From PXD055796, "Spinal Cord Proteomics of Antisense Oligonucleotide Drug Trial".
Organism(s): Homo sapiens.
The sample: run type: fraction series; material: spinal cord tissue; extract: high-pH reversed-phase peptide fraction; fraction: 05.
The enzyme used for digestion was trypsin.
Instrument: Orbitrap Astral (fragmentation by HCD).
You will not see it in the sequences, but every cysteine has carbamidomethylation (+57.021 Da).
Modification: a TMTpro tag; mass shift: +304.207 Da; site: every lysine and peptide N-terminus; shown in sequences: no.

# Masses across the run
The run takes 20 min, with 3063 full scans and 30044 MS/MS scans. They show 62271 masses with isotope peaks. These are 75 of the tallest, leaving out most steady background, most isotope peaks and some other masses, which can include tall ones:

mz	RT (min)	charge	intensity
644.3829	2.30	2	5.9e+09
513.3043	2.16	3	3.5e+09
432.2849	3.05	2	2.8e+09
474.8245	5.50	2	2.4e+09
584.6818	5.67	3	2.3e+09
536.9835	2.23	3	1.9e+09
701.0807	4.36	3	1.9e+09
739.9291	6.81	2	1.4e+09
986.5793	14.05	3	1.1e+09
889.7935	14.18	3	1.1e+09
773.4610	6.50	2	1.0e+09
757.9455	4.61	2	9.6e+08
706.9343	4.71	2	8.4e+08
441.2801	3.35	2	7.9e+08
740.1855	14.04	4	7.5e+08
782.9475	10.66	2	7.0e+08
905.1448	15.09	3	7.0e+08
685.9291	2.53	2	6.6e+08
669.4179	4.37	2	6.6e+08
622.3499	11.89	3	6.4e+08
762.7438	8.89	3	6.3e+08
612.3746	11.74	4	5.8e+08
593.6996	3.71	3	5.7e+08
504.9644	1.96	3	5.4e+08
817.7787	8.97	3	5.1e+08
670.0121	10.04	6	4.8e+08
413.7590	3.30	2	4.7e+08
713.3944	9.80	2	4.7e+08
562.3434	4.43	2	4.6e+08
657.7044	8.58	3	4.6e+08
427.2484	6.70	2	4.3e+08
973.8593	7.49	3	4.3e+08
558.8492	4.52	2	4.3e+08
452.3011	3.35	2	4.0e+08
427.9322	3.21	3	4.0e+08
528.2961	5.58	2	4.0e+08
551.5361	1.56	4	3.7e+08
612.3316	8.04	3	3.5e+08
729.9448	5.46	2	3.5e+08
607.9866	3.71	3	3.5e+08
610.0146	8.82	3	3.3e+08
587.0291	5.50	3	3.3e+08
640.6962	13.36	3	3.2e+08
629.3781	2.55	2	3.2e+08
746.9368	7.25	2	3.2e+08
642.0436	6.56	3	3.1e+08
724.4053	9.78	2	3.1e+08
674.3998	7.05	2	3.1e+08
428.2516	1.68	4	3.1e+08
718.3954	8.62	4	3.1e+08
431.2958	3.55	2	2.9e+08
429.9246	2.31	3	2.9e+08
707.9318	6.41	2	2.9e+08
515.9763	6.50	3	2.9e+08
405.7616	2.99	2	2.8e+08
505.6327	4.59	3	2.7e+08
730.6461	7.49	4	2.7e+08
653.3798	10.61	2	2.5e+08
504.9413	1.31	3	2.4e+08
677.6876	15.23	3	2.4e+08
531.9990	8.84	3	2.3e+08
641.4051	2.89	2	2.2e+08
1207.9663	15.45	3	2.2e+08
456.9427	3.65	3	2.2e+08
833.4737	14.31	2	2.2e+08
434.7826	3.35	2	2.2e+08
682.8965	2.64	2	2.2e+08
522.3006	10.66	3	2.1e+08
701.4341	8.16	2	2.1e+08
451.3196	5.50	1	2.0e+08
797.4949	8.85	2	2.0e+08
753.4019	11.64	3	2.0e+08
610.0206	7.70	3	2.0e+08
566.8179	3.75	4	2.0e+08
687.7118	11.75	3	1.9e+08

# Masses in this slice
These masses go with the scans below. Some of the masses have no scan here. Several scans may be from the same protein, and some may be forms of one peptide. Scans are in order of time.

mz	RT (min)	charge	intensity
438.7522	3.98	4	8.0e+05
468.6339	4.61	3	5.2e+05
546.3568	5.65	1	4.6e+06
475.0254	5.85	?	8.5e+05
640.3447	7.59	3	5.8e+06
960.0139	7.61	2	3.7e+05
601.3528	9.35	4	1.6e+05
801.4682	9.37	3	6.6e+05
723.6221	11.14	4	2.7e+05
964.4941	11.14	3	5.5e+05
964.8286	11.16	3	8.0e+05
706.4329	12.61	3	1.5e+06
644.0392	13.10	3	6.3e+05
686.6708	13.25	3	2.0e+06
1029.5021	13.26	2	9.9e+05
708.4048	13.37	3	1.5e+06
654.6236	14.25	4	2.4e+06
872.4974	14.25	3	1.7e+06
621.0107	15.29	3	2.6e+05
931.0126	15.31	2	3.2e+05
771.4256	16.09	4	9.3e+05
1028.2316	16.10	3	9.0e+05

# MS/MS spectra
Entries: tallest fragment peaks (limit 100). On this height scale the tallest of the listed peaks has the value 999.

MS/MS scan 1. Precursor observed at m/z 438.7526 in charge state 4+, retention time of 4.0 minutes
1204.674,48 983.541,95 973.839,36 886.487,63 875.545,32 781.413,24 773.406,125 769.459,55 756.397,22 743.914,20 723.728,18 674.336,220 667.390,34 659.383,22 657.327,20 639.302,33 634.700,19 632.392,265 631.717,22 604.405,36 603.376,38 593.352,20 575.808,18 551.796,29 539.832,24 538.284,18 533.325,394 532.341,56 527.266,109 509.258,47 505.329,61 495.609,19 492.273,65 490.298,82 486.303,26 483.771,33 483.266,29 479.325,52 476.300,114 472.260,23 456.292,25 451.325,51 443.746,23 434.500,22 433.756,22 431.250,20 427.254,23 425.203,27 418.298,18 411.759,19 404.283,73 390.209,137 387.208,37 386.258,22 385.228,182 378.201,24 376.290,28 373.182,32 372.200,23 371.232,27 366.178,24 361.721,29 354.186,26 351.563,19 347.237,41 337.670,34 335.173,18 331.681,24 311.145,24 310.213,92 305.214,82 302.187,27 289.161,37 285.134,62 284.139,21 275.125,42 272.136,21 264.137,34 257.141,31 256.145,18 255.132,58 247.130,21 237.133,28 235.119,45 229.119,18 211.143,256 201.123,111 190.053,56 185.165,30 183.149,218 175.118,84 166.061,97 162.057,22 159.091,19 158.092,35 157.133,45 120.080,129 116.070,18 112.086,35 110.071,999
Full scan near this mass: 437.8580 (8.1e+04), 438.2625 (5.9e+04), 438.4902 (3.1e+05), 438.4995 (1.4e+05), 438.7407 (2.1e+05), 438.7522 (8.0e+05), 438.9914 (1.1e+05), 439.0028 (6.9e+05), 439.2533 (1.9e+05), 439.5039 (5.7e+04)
Best hit: VEVHPLVFHTNR, 99%
From: GTP-binding nuclear protein Ran (RAN, P62826)
Fragment annotation:
  110.071 imm H
  112.086 imm R-NH3
  120.080 imm F
  158.092 y1-NH3
  175.118 y1
  183.149 internal PL-CO
  201.123 internal EV-CO
  211.143 internal PL
  229.119 internal EV
  235.119 internal HP
  237.133 internal VH
  255.132 y4-H2O 2+
  257.141 internal FH-CO
  264.137 y4 2+
  272.136 y2-NH3
  285.134 internal FH
  289.161 y2
  305.214 whole tag
  310.213 internal PLV
  337.670 y5 2+
  366.178 internal EVH
  372.200 y3-H2O
  373.182 y3-NH3
  376.290 a1
  378.201 y6-H2O 2+
  385.228 b4 2+
  387.208 y6 2+
  390.209 y3
  404.283 b1
  433.756 b5 2+
  434.500 prec-NH3 4+
  443.746 y7 2+
  483.266 y8-H2O 2+
  483.771 y8-H2O 2+ isotope
  490.298 b6 2+
  492.273 y8 2+
  505.329 a2
  509.258 y4-H2O
  527.266 y4
  533.325 b2
  539.832 b7 2+
  551.796 y9-H2O 2+
  632.392 b3
  674.336 y5
  769.459 b4
  773.406 y6
  886.487 y7
  983.541 y8

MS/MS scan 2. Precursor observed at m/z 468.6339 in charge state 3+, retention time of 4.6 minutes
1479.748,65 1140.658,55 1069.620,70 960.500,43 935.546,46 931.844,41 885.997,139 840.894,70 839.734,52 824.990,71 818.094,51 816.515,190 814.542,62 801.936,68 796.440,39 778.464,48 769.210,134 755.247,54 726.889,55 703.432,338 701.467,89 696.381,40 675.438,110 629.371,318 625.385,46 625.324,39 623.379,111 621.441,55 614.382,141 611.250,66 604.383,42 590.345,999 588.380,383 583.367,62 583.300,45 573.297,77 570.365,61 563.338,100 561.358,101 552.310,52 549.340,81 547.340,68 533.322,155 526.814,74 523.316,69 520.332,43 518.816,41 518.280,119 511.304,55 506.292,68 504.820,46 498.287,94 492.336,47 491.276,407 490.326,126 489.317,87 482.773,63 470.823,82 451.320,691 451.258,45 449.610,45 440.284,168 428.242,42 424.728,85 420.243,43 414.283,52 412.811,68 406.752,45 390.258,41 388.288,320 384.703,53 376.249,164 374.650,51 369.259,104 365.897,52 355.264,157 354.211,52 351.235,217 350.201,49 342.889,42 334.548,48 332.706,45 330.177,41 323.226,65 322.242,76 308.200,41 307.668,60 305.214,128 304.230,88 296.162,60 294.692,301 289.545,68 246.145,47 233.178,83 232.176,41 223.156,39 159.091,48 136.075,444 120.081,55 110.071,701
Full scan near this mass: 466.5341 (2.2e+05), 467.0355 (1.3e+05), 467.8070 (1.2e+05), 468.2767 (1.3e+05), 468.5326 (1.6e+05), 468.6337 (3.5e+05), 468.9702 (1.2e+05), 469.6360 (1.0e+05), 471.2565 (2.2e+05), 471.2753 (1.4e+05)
Best hit: ADVILHK, 98%
From: Phospholipid-transporting ATPase ABCA1 (ABCA1, O95477)
Fragment annotation:
  110.071 imm H
  294.692 y2 2+
  305.214 whole tag
  351.235 y3 2+
  376.249 b1
  451.320 y1
  491.276 b2
  570.365 y2-H2O
  588.380 y2
  590.345 b3
  675.438 a4
  701.467 y3
  703.432 b4
  814.542 y4
  816.515 b5

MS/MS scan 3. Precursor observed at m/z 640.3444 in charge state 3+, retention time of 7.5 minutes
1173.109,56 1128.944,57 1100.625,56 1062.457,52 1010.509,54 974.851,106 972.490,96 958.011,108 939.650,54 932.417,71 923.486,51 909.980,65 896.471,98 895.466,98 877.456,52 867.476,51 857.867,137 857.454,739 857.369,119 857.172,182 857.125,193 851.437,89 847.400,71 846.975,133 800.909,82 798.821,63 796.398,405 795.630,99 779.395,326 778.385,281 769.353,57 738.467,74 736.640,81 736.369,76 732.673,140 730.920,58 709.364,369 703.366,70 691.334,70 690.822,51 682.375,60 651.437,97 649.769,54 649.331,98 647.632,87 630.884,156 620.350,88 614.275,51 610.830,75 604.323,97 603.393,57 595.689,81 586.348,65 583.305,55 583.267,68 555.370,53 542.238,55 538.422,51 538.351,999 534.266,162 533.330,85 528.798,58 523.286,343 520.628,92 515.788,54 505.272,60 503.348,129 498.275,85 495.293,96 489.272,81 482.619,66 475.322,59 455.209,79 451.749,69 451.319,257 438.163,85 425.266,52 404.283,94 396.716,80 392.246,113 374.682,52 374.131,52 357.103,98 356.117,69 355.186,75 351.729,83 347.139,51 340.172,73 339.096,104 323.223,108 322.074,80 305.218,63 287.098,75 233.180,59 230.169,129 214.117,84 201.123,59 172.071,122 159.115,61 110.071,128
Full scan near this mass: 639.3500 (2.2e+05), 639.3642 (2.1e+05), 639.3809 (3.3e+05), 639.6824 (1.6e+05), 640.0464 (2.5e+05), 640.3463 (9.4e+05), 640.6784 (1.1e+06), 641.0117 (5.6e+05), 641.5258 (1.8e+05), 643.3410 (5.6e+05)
Best hit: SMWSVNGDSISK, 99%
From: Synaptojanin-1 (SYNJ1, O43426)
Fragment annotation:
  287.098 internal NGD
  374.131 internal NGDS
  392.246 b1
  451.319 y1
  495.293 a2
  505.272 b2-H2O
  523.286 b2
  538.351 y2
  651.437 y3
  709.364 b3
  738.467 y4
  778.385 b4-H2O
  796.398 b4
  867.476 a5
  877.456 b5-H2O
  895.466 b5
  896.471 b5 isotope

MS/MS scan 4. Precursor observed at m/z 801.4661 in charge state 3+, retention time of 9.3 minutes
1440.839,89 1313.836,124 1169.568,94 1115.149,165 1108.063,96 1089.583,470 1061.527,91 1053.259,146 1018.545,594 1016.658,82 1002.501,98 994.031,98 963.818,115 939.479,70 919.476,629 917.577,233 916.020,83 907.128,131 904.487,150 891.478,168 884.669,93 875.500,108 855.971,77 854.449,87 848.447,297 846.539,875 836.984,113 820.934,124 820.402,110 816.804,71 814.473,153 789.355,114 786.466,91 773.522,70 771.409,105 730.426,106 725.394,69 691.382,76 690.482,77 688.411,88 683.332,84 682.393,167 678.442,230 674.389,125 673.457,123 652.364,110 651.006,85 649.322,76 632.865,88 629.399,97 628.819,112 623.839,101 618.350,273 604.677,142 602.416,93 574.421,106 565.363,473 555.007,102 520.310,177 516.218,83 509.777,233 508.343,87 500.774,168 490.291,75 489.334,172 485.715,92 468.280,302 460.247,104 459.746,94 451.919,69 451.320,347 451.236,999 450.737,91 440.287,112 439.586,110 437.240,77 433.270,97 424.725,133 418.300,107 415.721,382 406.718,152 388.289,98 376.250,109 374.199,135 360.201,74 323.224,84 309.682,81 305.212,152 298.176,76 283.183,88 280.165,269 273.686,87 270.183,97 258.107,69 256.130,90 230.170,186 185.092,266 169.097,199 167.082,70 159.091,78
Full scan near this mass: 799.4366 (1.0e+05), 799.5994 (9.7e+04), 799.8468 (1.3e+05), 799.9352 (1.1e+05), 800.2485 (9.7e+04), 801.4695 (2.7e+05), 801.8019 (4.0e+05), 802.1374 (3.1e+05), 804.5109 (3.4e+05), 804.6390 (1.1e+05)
Best hit: QGQETAVAPSLVAPALNK, 99%
From: Microtubule-associated protein RP/EB family member 1 (MAPRE1, Q15691)
Fragment annotation:
  256.130 internal APS
  280.165 internal PSL-H2O
  283.183 y2 2+
  298.176 internal PSL
  305.212 whole tag
  433.270 b1
  451.320 y1
  468.280 internal PSLVA
  490.291 b2
  565.363 y2
  618.350 b3
  678.442 y3
  846.539 y5
  848.447 b5
  891.478 a6
  917.577 y6
  919.476 b6
  1016.658 y7
  1018.545 b7
  1089.583 b8
  1313.836 y10

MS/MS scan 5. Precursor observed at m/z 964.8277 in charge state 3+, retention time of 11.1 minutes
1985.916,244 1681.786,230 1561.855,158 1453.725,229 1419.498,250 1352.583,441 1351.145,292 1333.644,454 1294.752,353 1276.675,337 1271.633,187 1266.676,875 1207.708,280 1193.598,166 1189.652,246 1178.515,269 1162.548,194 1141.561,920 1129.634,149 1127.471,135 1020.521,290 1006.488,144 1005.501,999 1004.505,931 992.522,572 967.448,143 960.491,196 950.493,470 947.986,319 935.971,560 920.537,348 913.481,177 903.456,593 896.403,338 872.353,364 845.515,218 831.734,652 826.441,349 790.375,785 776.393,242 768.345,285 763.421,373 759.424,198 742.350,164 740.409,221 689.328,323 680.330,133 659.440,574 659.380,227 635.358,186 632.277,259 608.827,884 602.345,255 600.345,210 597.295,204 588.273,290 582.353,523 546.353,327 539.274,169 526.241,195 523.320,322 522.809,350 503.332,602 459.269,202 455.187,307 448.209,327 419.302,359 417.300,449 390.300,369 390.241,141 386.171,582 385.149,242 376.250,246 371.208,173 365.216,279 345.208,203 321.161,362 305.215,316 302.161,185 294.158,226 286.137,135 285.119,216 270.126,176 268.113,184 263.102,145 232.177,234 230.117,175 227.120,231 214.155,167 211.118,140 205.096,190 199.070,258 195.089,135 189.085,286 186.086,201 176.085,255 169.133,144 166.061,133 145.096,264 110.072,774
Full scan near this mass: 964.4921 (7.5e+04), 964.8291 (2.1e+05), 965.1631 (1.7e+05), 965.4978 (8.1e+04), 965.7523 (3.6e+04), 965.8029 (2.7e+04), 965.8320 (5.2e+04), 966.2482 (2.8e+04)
Best hit: LQIWDTAGQ[+0.9840]ERFHTITTSYYR via the M+1 peak, 85%; alternatively none of these, 15%
From: Ras-related protein Rab-10 (RAB10, P61026)
Fragment annotation:
  110.072 imm H
  305.215 whole tag
  321.161 y2-NH3
  390.300 a1
  546.353 b2
  588.273 y4
  659.440 b3
  689.328 y5
  790.375 y6
  845.515 b4
  903.456 y7
  935.971 b13-NH3 2+
  1004.505 y8
  1005.501 y8 isotope
  1141.561 y9
  1189.652 b8

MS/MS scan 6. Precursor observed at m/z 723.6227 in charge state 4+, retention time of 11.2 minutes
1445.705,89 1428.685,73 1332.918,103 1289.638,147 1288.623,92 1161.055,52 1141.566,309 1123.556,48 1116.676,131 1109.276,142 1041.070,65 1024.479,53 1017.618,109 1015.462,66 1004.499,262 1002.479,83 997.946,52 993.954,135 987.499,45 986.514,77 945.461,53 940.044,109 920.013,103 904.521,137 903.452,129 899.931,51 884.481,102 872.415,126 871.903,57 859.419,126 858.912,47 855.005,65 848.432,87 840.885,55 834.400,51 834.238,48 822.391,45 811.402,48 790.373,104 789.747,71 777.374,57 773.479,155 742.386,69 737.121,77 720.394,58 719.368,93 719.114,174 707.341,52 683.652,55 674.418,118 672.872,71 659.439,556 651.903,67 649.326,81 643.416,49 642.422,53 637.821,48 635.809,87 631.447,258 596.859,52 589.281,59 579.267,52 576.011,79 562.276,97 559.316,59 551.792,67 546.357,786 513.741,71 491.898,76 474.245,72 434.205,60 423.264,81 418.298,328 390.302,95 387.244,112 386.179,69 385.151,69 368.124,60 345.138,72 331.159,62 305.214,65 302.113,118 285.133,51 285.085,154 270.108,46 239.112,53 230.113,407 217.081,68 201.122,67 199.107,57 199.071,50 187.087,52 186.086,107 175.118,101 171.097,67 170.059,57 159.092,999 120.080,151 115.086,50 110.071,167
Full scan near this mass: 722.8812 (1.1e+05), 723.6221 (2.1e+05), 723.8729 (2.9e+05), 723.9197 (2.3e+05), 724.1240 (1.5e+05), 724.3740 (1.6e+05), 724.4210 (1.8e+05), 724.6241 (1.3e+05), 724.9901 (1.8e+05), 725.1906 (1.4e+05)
Best hit: LQIWDTAGQER[+0.9840]FHTITTSYYR, 85%; alternatively none of these, 15%
From: Ras-related protein Rab-10 (RAB10, P61026)
Fragment annotation:
  110.071 imm H
  120.080 imm F
  159.092 imm W
  175.118 y1
  186.086 internal GQ
  199.071 internal DT-H2O
  217.081 internal DT
  230.113 internal TAG
  239.112 internal HT
  285.133 internal FH
  302.113 internal WD
  305.214 whole tag
  345.138 internal DTAG
  386.179 internal FHT
  390.302 a1
  418.298 b1
  434.205 internal ER[+0.9840]F
  546.357 b2
  562.276 y9-H2O 2+
  631.447 a3
  635.809 y10-H2O 2+
  642.422 b3-NH3
  659.439 b3
  719.114 prec-H2O 4+
  719.368 prec-NH3 4+
  790.373 y6
  871.903 y14-NH3 2+
  903.452 y7
  1004.499 y8
  1015.462 y17-NH3 2+
  1123.556 y9-H2O
  1141.566 y9
  1288.623 y10
  1428.685 y11-NH3
  1445.705 y11

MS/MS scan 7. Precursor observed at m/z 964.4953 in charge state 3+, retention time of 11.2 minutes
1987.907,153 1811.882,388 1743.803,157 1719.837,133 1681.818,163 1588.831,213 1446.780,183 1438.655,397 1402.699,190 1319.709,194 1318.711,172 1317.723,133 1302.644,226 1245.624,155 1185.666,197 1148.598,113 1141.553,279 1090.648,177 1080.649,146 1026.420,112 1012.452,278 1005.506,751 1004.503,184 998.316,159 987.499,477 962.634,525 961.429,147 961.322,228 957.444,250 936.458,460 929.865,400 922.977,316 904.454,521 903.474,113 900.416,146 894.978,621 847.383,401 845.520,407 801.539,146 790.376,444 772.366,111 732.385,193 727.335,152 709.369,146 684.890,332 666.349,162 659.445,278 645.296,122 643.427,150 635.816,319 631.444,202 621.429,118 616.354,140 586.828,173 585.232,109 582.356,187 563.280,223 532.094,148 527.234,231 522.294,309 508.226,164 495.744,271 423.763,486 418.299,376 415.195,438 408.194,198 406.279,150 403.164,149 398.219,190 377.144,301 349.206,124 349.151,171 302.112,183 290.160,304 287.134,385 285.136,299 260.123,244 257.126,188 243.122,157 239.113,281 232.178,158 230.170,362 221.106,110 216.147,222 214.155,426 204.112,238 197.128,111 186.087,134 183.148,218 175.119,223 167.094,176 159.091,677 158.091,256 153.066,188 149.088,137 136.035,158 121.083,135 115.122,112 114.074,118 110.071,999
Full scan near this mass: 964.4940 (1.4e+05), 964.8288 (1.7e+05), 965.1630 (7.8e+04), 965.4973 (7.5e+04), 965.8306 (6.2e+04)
Same neutral mass as scan 6, in a different charge state and at about the same time. A modification may sit on another residue here, which would move the fragments between the two sites. Shared peaks include that scan's b1, b3, y1, y6, y8 and y9.
Best hit: LQIWDTAGQ[+0.9840]ERFHTITTSYYR, 50%; alternatively LQIWDTAGQERFHTITTSYYR via the M+1 peak, 35%
The 1 Da shift has two readings: isotope or deamidation.
From: Ras-related protein Rab-10 (RAB10, P61026)
Fragment annotation, taking the likeliest candidate:
  110.071 imm H
  158.091 y1-NH3
  159.091 imm W
  175.119 y1
  403.164 internal WDT
  415.195 internal IWD
  418.299 b1
  631.444 a3
  635.816 y10-H2O 2+
  659.445 b3
  772.366 y6-H2O
  790.376 y6
  845.520 b4
  903.474 y7
  957.444 y16-H2O 2+
  1004.503 y8
  1141.553 y9
  1318.711 b9
  1319.709 b9 isotope

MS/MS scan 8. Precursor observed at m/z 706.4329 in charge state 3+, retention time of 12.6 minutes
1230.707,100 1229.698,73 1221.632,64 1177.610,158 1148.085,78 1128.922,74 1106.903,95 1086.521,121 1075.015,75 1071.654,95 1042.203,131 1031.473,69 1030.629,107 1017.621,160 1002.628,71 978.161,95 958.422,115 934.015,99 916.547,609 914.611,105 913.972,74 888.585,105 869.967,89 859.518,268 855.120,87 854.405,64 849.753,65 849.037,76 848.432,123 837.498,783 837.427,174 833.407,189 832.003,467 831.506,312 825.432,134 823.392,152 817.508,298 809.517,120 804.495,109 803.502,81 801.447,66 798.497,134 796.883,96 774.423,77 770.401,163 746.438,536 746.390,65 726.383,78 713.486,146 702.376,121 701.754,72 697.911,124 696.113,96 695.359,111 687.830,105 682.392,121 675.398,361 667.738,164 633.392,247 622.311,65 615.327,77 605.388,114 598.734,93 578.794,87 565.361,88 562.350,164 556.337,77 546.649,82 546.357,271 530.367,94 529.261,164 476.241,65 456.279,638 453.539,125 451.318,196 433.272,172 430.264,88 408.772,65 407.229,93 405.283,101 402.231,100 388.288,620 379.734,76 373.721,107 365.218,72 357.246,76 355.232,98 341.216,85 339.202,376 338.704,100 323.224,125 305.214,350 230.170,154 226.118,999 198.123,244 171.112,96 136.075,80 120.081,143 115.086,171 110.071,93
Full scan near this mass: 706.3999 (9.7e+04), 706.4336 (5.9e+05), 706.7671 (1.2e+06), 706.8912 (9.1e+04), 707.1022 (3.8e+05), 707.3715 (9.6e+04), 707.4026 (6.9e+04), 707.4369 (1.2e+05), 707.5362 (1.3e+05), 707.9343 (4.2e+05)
Best hit: QLEALGLAEKPQLV, 99%
From: Synaptojanin-1 (SYNJ1, O43426)
Fragment annotation:
  305.214 whole tag
  339.202 internal PQL
  341.216 y3-H2O
  355.232 internal ALGL
  405.283 a1
  433.272 b1
  456.279 y4
  546.357 b2
  633.392 internal AEK
  675.398 b3
  746.438 b4
  831.506 b10 2+
  832.003 b10 2+ isotope
  859.518 b5
  888.585 y5
  916.547 b6
  1017.621 y6
  1071.654 y7-NH3
  1229.698 b9
  1230.707 b9 isotope

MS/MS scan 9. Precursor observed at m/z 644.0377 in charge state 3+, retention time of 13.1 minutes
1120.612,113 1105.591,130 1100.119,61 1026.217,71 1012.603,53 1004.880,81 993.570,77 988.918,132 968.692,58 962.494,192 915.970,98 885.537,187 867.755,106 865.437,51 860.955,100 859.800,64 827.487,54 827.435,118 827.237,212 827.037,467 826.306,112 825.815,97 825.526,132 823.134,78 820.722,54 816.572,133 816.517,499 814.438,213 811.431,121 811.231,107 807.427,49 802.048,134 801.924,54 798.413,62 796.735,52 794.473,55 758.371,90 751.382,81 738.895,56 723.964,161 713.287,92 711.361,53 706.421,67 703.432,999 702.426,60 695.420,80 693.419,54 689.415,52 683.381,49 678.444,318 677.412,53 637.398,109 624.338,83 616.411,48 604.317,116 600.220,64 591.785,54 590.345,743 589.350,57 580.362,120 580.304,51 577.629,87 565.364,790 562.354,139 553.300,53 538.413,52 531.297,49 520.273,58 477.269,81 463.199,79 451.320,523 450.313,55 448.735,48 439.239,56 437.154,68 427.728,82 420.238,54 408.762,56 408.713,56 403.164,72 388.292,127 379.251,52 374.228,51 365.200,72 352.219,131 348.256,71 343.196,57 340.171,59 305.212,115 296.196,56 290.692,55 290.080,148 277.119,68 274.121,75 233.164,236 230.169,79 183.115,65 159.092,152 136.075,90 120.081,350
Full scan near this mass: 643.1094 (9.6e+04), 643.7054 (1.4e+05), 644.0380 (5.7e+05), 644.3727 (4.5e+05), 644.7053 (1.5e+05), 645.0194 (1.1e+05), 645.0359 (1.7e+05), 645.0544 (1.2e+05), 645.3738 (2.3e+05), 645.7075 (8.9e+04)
Best hit: DGIILCEFINK, 99%
From: Calponin-1 (CNN1, P51911)
Fragment annotation:
  120.081 imm F
  403.164 internal LCE
  420.238 b1
  451.320 y1
  477.269 b2
  562.354 a3
  565.364 y2
  590.345 b3
  678.444 y3
  703.432 b4
  816.517 b5
  825.526 y4
  1105.591 b7

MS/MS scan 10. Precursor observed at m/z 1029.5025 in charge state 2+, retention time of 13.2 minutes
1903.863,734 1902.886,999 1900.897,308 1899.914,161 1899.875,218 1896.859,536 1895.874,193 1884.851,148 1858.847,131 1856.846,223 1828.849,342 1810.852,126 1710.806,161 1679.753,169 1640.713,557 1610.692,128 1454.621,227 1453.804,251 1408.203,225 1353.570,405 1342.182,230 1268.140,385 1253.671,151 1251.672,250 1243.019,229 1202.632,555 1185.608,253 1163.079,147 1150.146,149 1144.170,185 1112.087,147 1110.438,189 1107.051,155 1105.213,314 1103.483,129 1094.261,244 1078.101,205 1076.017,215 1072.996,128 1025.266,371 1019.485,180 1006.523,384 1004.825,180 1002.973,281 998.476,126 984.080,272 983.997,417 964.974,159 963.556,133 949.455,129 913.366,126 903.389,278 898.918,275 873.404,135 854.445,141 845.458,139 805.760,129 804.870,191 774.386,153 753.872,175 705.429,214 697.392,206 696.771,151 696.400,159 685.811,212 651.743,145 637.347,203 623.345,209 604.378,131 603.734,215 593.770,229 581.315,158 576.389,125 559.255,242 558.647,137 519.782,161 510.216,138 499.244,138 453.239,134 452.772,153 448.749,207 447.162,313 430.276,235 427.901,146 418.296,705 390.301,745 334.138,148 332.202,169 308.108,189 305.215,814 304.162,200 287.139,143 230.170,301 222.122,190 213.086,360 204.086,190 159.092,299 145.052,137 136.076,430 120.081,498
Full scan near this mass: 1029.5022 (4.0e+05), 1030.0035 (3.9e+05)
Best hit: IWTSYTEYVFCRE, 99%
From: BTB/POZ domain-containing protein KCTD12 (KCTD12, Q96CX2)
Fragment annotation:
  120.081 imm F
  136.076 imm Y
  159.092 imm W
  287.139 y2-NH3
  304.162 y2
  305.215 whole tag
  390.301 a1
  418.296 b1
  447.162 y3-NH3
  576.389 a2
  604.378 b2
  705.429 b3
  873.404 y6
  1103.483 y8
  1185.608 b7
  1353.570 y10
  1454.621 y11
  1640.713 y12

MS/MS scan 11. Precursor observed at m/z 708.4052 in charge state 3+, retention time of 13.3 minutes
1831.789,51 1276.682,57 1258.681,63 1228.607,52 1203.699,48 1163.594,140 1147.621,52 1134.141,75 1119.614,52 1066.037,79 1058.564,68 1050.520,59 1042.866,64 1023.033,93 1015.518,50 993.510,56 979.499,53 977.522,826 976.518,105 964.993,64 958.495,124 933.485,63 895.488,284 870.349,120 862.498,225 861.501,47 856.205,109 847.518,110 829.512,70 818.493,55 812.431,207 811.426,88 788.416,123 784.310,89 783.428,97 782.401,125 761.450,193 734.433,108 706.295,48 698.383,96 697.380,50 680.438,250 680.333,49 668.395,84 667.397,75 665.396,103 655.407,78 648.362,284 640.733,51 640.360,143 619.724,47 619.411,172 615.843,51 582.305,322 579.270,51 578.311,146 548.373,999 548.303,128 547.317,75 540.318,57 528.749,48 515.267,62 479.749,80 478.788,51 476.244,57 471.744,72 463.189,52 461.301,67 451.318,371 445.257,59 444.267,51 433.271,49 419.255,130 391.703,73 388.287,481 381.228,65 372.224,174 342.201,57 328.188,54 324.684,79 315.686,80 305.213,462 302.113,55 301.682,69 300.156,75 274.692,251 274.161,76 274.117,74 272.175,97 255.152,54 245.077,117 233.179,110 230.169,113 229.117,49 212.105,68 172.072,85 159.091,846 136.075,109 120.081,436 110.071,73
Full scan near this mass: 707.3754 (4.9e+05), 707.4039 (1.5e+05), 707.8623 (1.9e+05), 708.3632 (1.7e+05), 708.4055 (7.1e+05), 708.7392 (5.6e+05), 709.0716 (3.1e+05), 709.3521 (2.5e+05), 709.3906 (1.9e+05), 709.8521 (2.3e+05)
Best hit: NQTLTDWLLDAPK, 99%
From: Synaptojanin-1 (SYNJ1, O43426)
Fragment annotation:
  159.091 imm W
  274.692 y2 2+
  300.156 internal LDA
  305.213 whole tag
  342.201 internal LLD
  419.255 b1
  451.318 y1
  547.317 b2
  548.373 y2
  619.411 y3
  648.362 b3
  734.433 y4
  761.450 b4
  829.512 y5-H2O
  847.518 y5
  862.498 b5
  977.522 b6
  1163.594 b7
  1258.681 b8-H2O
  1276.682 b8
Probably co-isolated: TGDGFLIVYSVTDK, charge 3, m/z 708.40; its peaks: b3 578.311, y3 667.397, b5 782.401, b6 895.488

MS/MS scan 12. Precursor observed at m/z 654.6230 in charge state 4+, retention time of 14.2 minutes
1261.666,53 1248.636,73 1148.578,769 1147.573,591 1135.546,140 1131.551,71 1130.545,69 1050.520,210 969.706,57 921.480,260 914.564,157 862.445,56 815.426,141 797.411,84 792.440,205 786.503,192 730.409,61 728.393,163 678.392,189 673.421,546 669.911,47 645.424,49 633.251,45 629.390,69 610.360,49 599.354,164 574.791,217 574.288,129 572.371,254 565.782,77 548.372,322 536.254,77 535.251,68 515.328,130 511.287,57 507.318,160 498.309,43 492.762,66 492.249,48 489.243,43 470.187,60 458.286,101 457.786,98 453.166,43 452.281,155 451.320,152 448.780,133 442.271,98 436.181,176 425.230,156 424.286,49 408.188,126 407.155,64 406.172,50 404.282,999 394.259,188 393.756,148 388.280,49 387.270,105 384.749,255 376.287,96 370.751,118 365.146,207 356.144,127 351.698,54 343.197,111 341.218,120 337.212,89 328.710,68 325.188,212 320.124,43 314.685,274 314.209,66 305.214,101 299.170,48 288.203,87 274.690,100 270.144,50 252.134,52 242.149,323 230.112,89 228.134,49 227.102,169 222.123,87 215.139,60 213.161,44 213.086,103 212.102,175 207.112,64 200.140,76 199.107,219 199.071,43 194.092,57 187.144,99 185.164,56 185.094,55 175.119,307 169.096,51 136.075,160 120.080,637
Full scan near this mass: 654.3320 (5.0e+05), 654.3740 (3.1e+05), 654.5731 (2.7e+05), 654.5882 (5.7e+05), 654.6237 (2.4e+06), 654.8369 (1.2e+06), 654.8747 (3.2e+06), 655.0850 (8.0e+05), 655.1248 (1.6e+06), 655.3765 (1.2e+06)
Best hit: VPATLQVLQTLPEENYQVLR, 99%
From: Rho GTPase-activating protein 1 (ARHGAP1, Q07960)
Fragment annotation:
  136.075 imm Y
  175.119 y1
  252.134 internal PAT-H2O
  270.144 internal PAT
  288.203 y2
  305.214 whole tag
  325.188 internal TLQ-H2O
  341.218 internal LQV
  343.197 internal TLQ
  356.144 internal PEE
  376.287 a1
  387.270 y3
  404.282 b1
  406.172 internal NYQ
  407.155 internal ENY
  470.187 internal PEEN
  511.287 internal PATLQ
  515.328 y4
  565.782 y9-NH3 2+
  572.371 b3
  574.288 y9 2+
  633.251 internal PEENY
  645.424 a4
  673.421 b4
  678.392 y5
  786.503 b5
  792.440 y6
  914.564 b6
  921.480 y7
  1050.520 y8
  1130.545 y9-NH3
  1131.551 y9-NH3 isotope
  1147.573 y9
  1148.578 y9 isotope

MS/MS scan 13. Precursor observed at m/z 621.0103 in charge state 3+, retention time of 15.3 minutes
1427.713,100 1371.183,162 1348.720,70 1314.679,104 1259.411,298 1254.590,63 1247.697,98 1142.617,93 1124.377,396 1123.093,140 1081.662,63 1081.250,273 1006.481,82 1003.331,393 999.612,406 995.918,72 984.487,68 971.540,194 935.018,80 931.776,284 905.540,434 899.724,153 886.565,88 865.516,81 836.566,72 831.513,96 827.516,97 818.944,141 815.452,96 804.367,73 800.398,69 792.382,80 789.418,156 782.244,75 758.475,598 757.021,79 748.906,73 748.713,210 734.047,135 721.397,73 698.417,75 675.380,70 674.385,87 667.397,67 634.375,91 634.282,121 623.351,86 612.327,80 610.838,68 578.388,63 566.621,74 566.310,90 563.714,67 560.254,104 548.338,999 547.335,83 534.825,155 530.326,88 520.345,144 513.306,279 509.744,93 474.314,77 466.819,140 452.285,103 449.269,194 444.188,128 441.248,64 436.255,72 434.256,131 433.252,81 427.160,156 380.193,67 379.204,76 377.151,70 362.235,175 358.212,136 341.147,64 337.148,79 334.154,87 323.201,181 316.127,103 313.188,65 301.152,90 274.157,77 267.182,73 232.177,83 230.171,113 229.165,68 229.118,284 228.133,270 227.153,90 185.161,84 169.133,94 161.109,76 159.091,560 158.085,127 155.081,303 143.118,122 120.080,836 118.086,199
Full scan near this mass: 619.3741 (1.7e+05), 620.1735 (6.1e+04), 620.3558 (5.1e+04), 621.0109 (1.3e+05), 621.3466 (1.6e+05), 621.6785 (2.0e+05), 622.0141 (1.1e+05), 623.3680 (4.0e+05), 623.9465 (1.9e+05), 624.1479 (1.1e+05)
Best hit: GSVPLFWEQPGLQV, 99%
From: Synaptojanin-1 (SYNJ1, O43426) (or a close relative)
Fragment annotation:
  118.086 y1
  120.080 imm F
  159.091 imm W
  228.133 y2-H2O
  229.118 y2-NH3
  358.212 internal PLF
  362.235 b1
  444.188 internal WEQ
  449.269 b2
  513.306 y5
  520.345 a3
  530.326 b3-H2O
  548.338 b3
  758.475 b5
  905.540 b6
  1348.720 b9

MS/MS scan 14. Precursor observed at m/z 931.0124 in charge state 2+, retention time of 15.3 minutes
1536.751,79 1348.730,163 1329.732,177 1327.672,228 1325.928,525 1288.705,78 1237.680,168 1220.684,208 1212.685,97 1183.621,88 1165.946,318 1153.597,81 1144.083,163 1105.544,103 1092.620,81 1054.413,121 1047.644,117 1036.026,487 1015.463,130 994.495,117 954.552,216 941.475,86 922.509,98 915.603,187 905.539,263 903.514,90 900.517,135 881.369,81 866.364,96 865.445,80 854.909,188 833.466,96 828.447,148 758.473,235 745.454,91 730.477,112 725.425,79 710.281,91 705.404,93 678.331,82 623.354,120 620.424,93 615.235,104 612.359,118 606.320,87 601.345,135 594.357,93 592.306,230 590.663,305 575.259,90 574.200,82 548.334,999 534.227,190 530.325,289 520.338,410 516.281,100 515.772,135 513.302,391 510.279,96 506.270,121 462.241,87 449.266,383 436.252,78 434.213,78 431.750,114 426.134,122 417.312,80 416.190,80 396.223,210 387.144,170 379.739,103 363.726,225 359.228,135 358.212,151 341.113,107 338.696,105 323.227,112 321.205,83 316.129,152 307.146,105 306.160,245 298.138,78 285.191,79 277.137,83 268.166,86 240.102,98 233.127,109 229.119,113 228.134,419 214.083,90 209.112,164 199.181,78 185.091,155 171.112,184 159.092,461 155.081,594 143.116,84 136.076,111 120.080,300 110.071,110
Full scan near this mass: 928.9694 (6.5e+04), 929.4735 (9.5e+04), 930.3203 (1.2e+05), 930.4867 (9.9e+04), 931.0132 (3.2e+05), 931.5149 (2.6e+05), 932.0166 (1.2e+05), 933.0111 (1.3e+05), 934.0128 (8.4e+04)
The same neutral mass as scan 13, in a different charge state and at about the same time. Recurring here: that scan's b2, b3, b5, b6, b9 and y5.
Best hit: GSVPLFWEQPGLQV, 99%
From: Synaptojanin-1 (SYNJ1, O43426) (or a close relative)
Fragment annotation:
  120.080 imm F
  159.092 imm W
  228.134 y2-H2O
  229.119 y2-NH3
  268.166 internal PGL
  358.212 internal PLF
  359.228 y3
  396.223 internal QPGL
  449.266 b2
  513.302 y5
  520.338 a3
  530.325 b3-H2O
  548.334 b3
  730.477 a5
  758.473 b5
  905.539 b6
  1348.730 b9

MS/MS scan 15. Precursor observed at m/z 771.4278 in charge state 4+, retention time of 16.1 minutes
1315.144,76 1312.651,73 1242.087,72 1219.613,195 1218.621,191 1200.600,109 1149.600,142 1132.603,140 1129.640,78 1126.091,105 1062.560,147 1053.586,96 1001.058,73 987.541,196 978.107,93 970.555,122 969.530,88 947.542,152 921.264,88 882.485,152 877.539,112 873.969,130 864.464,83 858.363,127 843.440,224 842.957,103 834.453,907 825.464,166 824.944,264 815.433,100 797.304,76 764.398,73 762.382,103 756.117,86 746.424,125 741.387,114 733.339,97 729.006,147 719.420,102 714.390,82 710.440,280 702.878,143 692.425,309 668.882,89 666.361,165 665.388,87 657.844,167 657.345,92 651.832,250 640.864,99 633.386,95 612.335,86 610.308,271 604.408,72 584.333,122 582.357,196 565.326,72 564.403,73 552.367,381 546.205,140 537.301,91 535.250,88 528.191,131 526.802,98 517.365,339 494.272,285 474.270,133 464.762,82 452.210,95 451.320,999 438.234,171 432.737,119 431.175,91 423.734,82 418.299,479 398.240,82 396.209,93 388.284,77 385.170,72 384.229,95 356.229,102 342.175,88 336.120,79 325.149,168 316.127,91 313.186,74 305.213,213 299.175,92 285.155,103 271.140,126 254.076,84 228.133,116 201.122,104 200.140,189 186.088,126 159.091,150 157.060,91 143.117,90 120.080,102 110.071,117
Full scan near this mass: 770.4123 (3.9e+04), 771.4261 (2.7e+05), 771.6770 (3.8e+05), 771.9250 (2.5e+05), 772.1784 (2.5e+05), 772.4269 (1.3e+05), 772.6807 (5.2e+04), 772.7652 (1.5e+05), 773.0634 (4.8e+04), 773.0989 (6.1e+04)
Best hit: LVSDDLDSSLANLVGNLGIGN[+0.9840]GTTK, 99%
From: Phosphatidylinositol-binding clathrin assembly protein (PICALM, Q13492)
Fragment annotation:
  228.133 internal GIG
  271.140 internal VGN
  285.155 internal GNL
  305.213 whole tag
  342.175 internal GNLG
  398.240 internal ANLV
  418.299 b1
  431.175 internal SDDL
  432.737 y6-H2O 2+
  451.320 y1
  517.365 b2
  526.802 y8 2+
  552.367 y2
  604.408 b3
  668.882 y11 2+
  692.425 y4-H2O
  710.440 y4
  719.420 b4
  825.464 y5
  834.453 b5
  864.464 y6-H2O
  882.485 y6
  947.542 b6
  1062.560 b7
  1149.600 b8
  1218.621 b9-H2O

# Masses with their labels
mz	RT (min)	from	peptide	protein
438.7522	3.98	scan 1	VEVHPLVFHTNR	RAN
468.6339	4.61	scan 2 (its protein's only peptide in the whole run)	ADVILHK	ABCA1 (rests on one peptide)
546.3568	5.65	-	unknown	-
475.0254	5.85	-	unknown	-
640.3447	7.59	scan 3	SMWSVNGDSISK	SYNJ1
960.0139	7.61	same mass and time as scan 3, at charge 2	SMWSVNGDSISK	SYNJ1
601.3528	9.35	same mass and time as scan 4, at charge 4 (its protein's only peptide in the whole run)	QGQETAVAPSLVAPALNK	MAPRE1 (rests on one peptide)
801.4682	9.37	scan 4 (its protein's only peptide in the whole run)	QGQETAVAPSLVAPALNK	MAPRE1 (rests on one peptide)
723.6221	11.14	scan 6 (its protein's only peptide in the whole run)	LQIWDTAGQER[+0.9840]FHTITTSYYR	RAB10 (rests on one peptide)
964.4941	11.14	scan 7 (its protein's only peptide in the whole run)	LQIWDTAGQ[+0.9840]ERFHTITTSYYR (uncertain)	RAB10 (rests on one peptide)
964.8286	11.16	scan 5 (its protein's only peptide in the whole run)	LQIWDTAGQ[+0.9840]ERFHTITTSYYR via the M+1 peak	RAB10 (rests on one peptide)
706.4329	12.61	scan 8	QLEALGLAEKPQLV	SYNJ1
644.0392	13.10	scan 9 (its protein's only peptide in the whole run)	DGIILCEFINK	CNN1 (rests on one peptide)
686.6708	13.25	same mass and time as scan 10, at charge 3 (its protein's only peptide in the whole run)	IWTSYTEYVFCRE	KCTD12 (rests on one peptide)
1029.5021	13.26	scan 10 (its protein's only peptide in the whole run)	IWTSYTEYVFCRE	KCTD12 (rests on one peptide)
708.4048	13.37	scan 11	NQTLTDWLLDAPK	SYNJ1
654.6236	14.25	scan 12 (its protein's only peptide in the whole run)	VPATLQVLQTLPEENYQVLR	ARHGAP1 (rests on one peptide)
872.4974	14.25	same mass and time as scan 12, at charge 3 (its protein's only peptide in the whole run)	VPATLQVLQTLPEENYQVLR	ARHGAP1 (rests on one peptide)
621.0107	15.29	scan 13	GSVPLFWEQPGLQV	SYNJ1 (or a close relative)
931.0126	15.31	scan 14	GSVPLFWEQPGLQV	SYNJ1 (or a close relative)
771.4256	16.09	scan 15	LVSDDLDSSLANLVGNLGIGN[+0.9840]GTTK	PICALM
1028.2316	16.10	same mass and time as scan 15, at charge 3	LVSDDLDSSLANLVGNLGIGN[+0.9840]GTTK	PICALM

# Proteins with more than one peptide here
- Scans 3, 8, 11, 13 and 14: 4 peptides of Synaptojanin-1 (SYNJ1, O43426). These scans cover residues 251-264, 405-418, 427-438 and 555-567 of its 1573 residues. 1 of the peptides could also come from a close relative.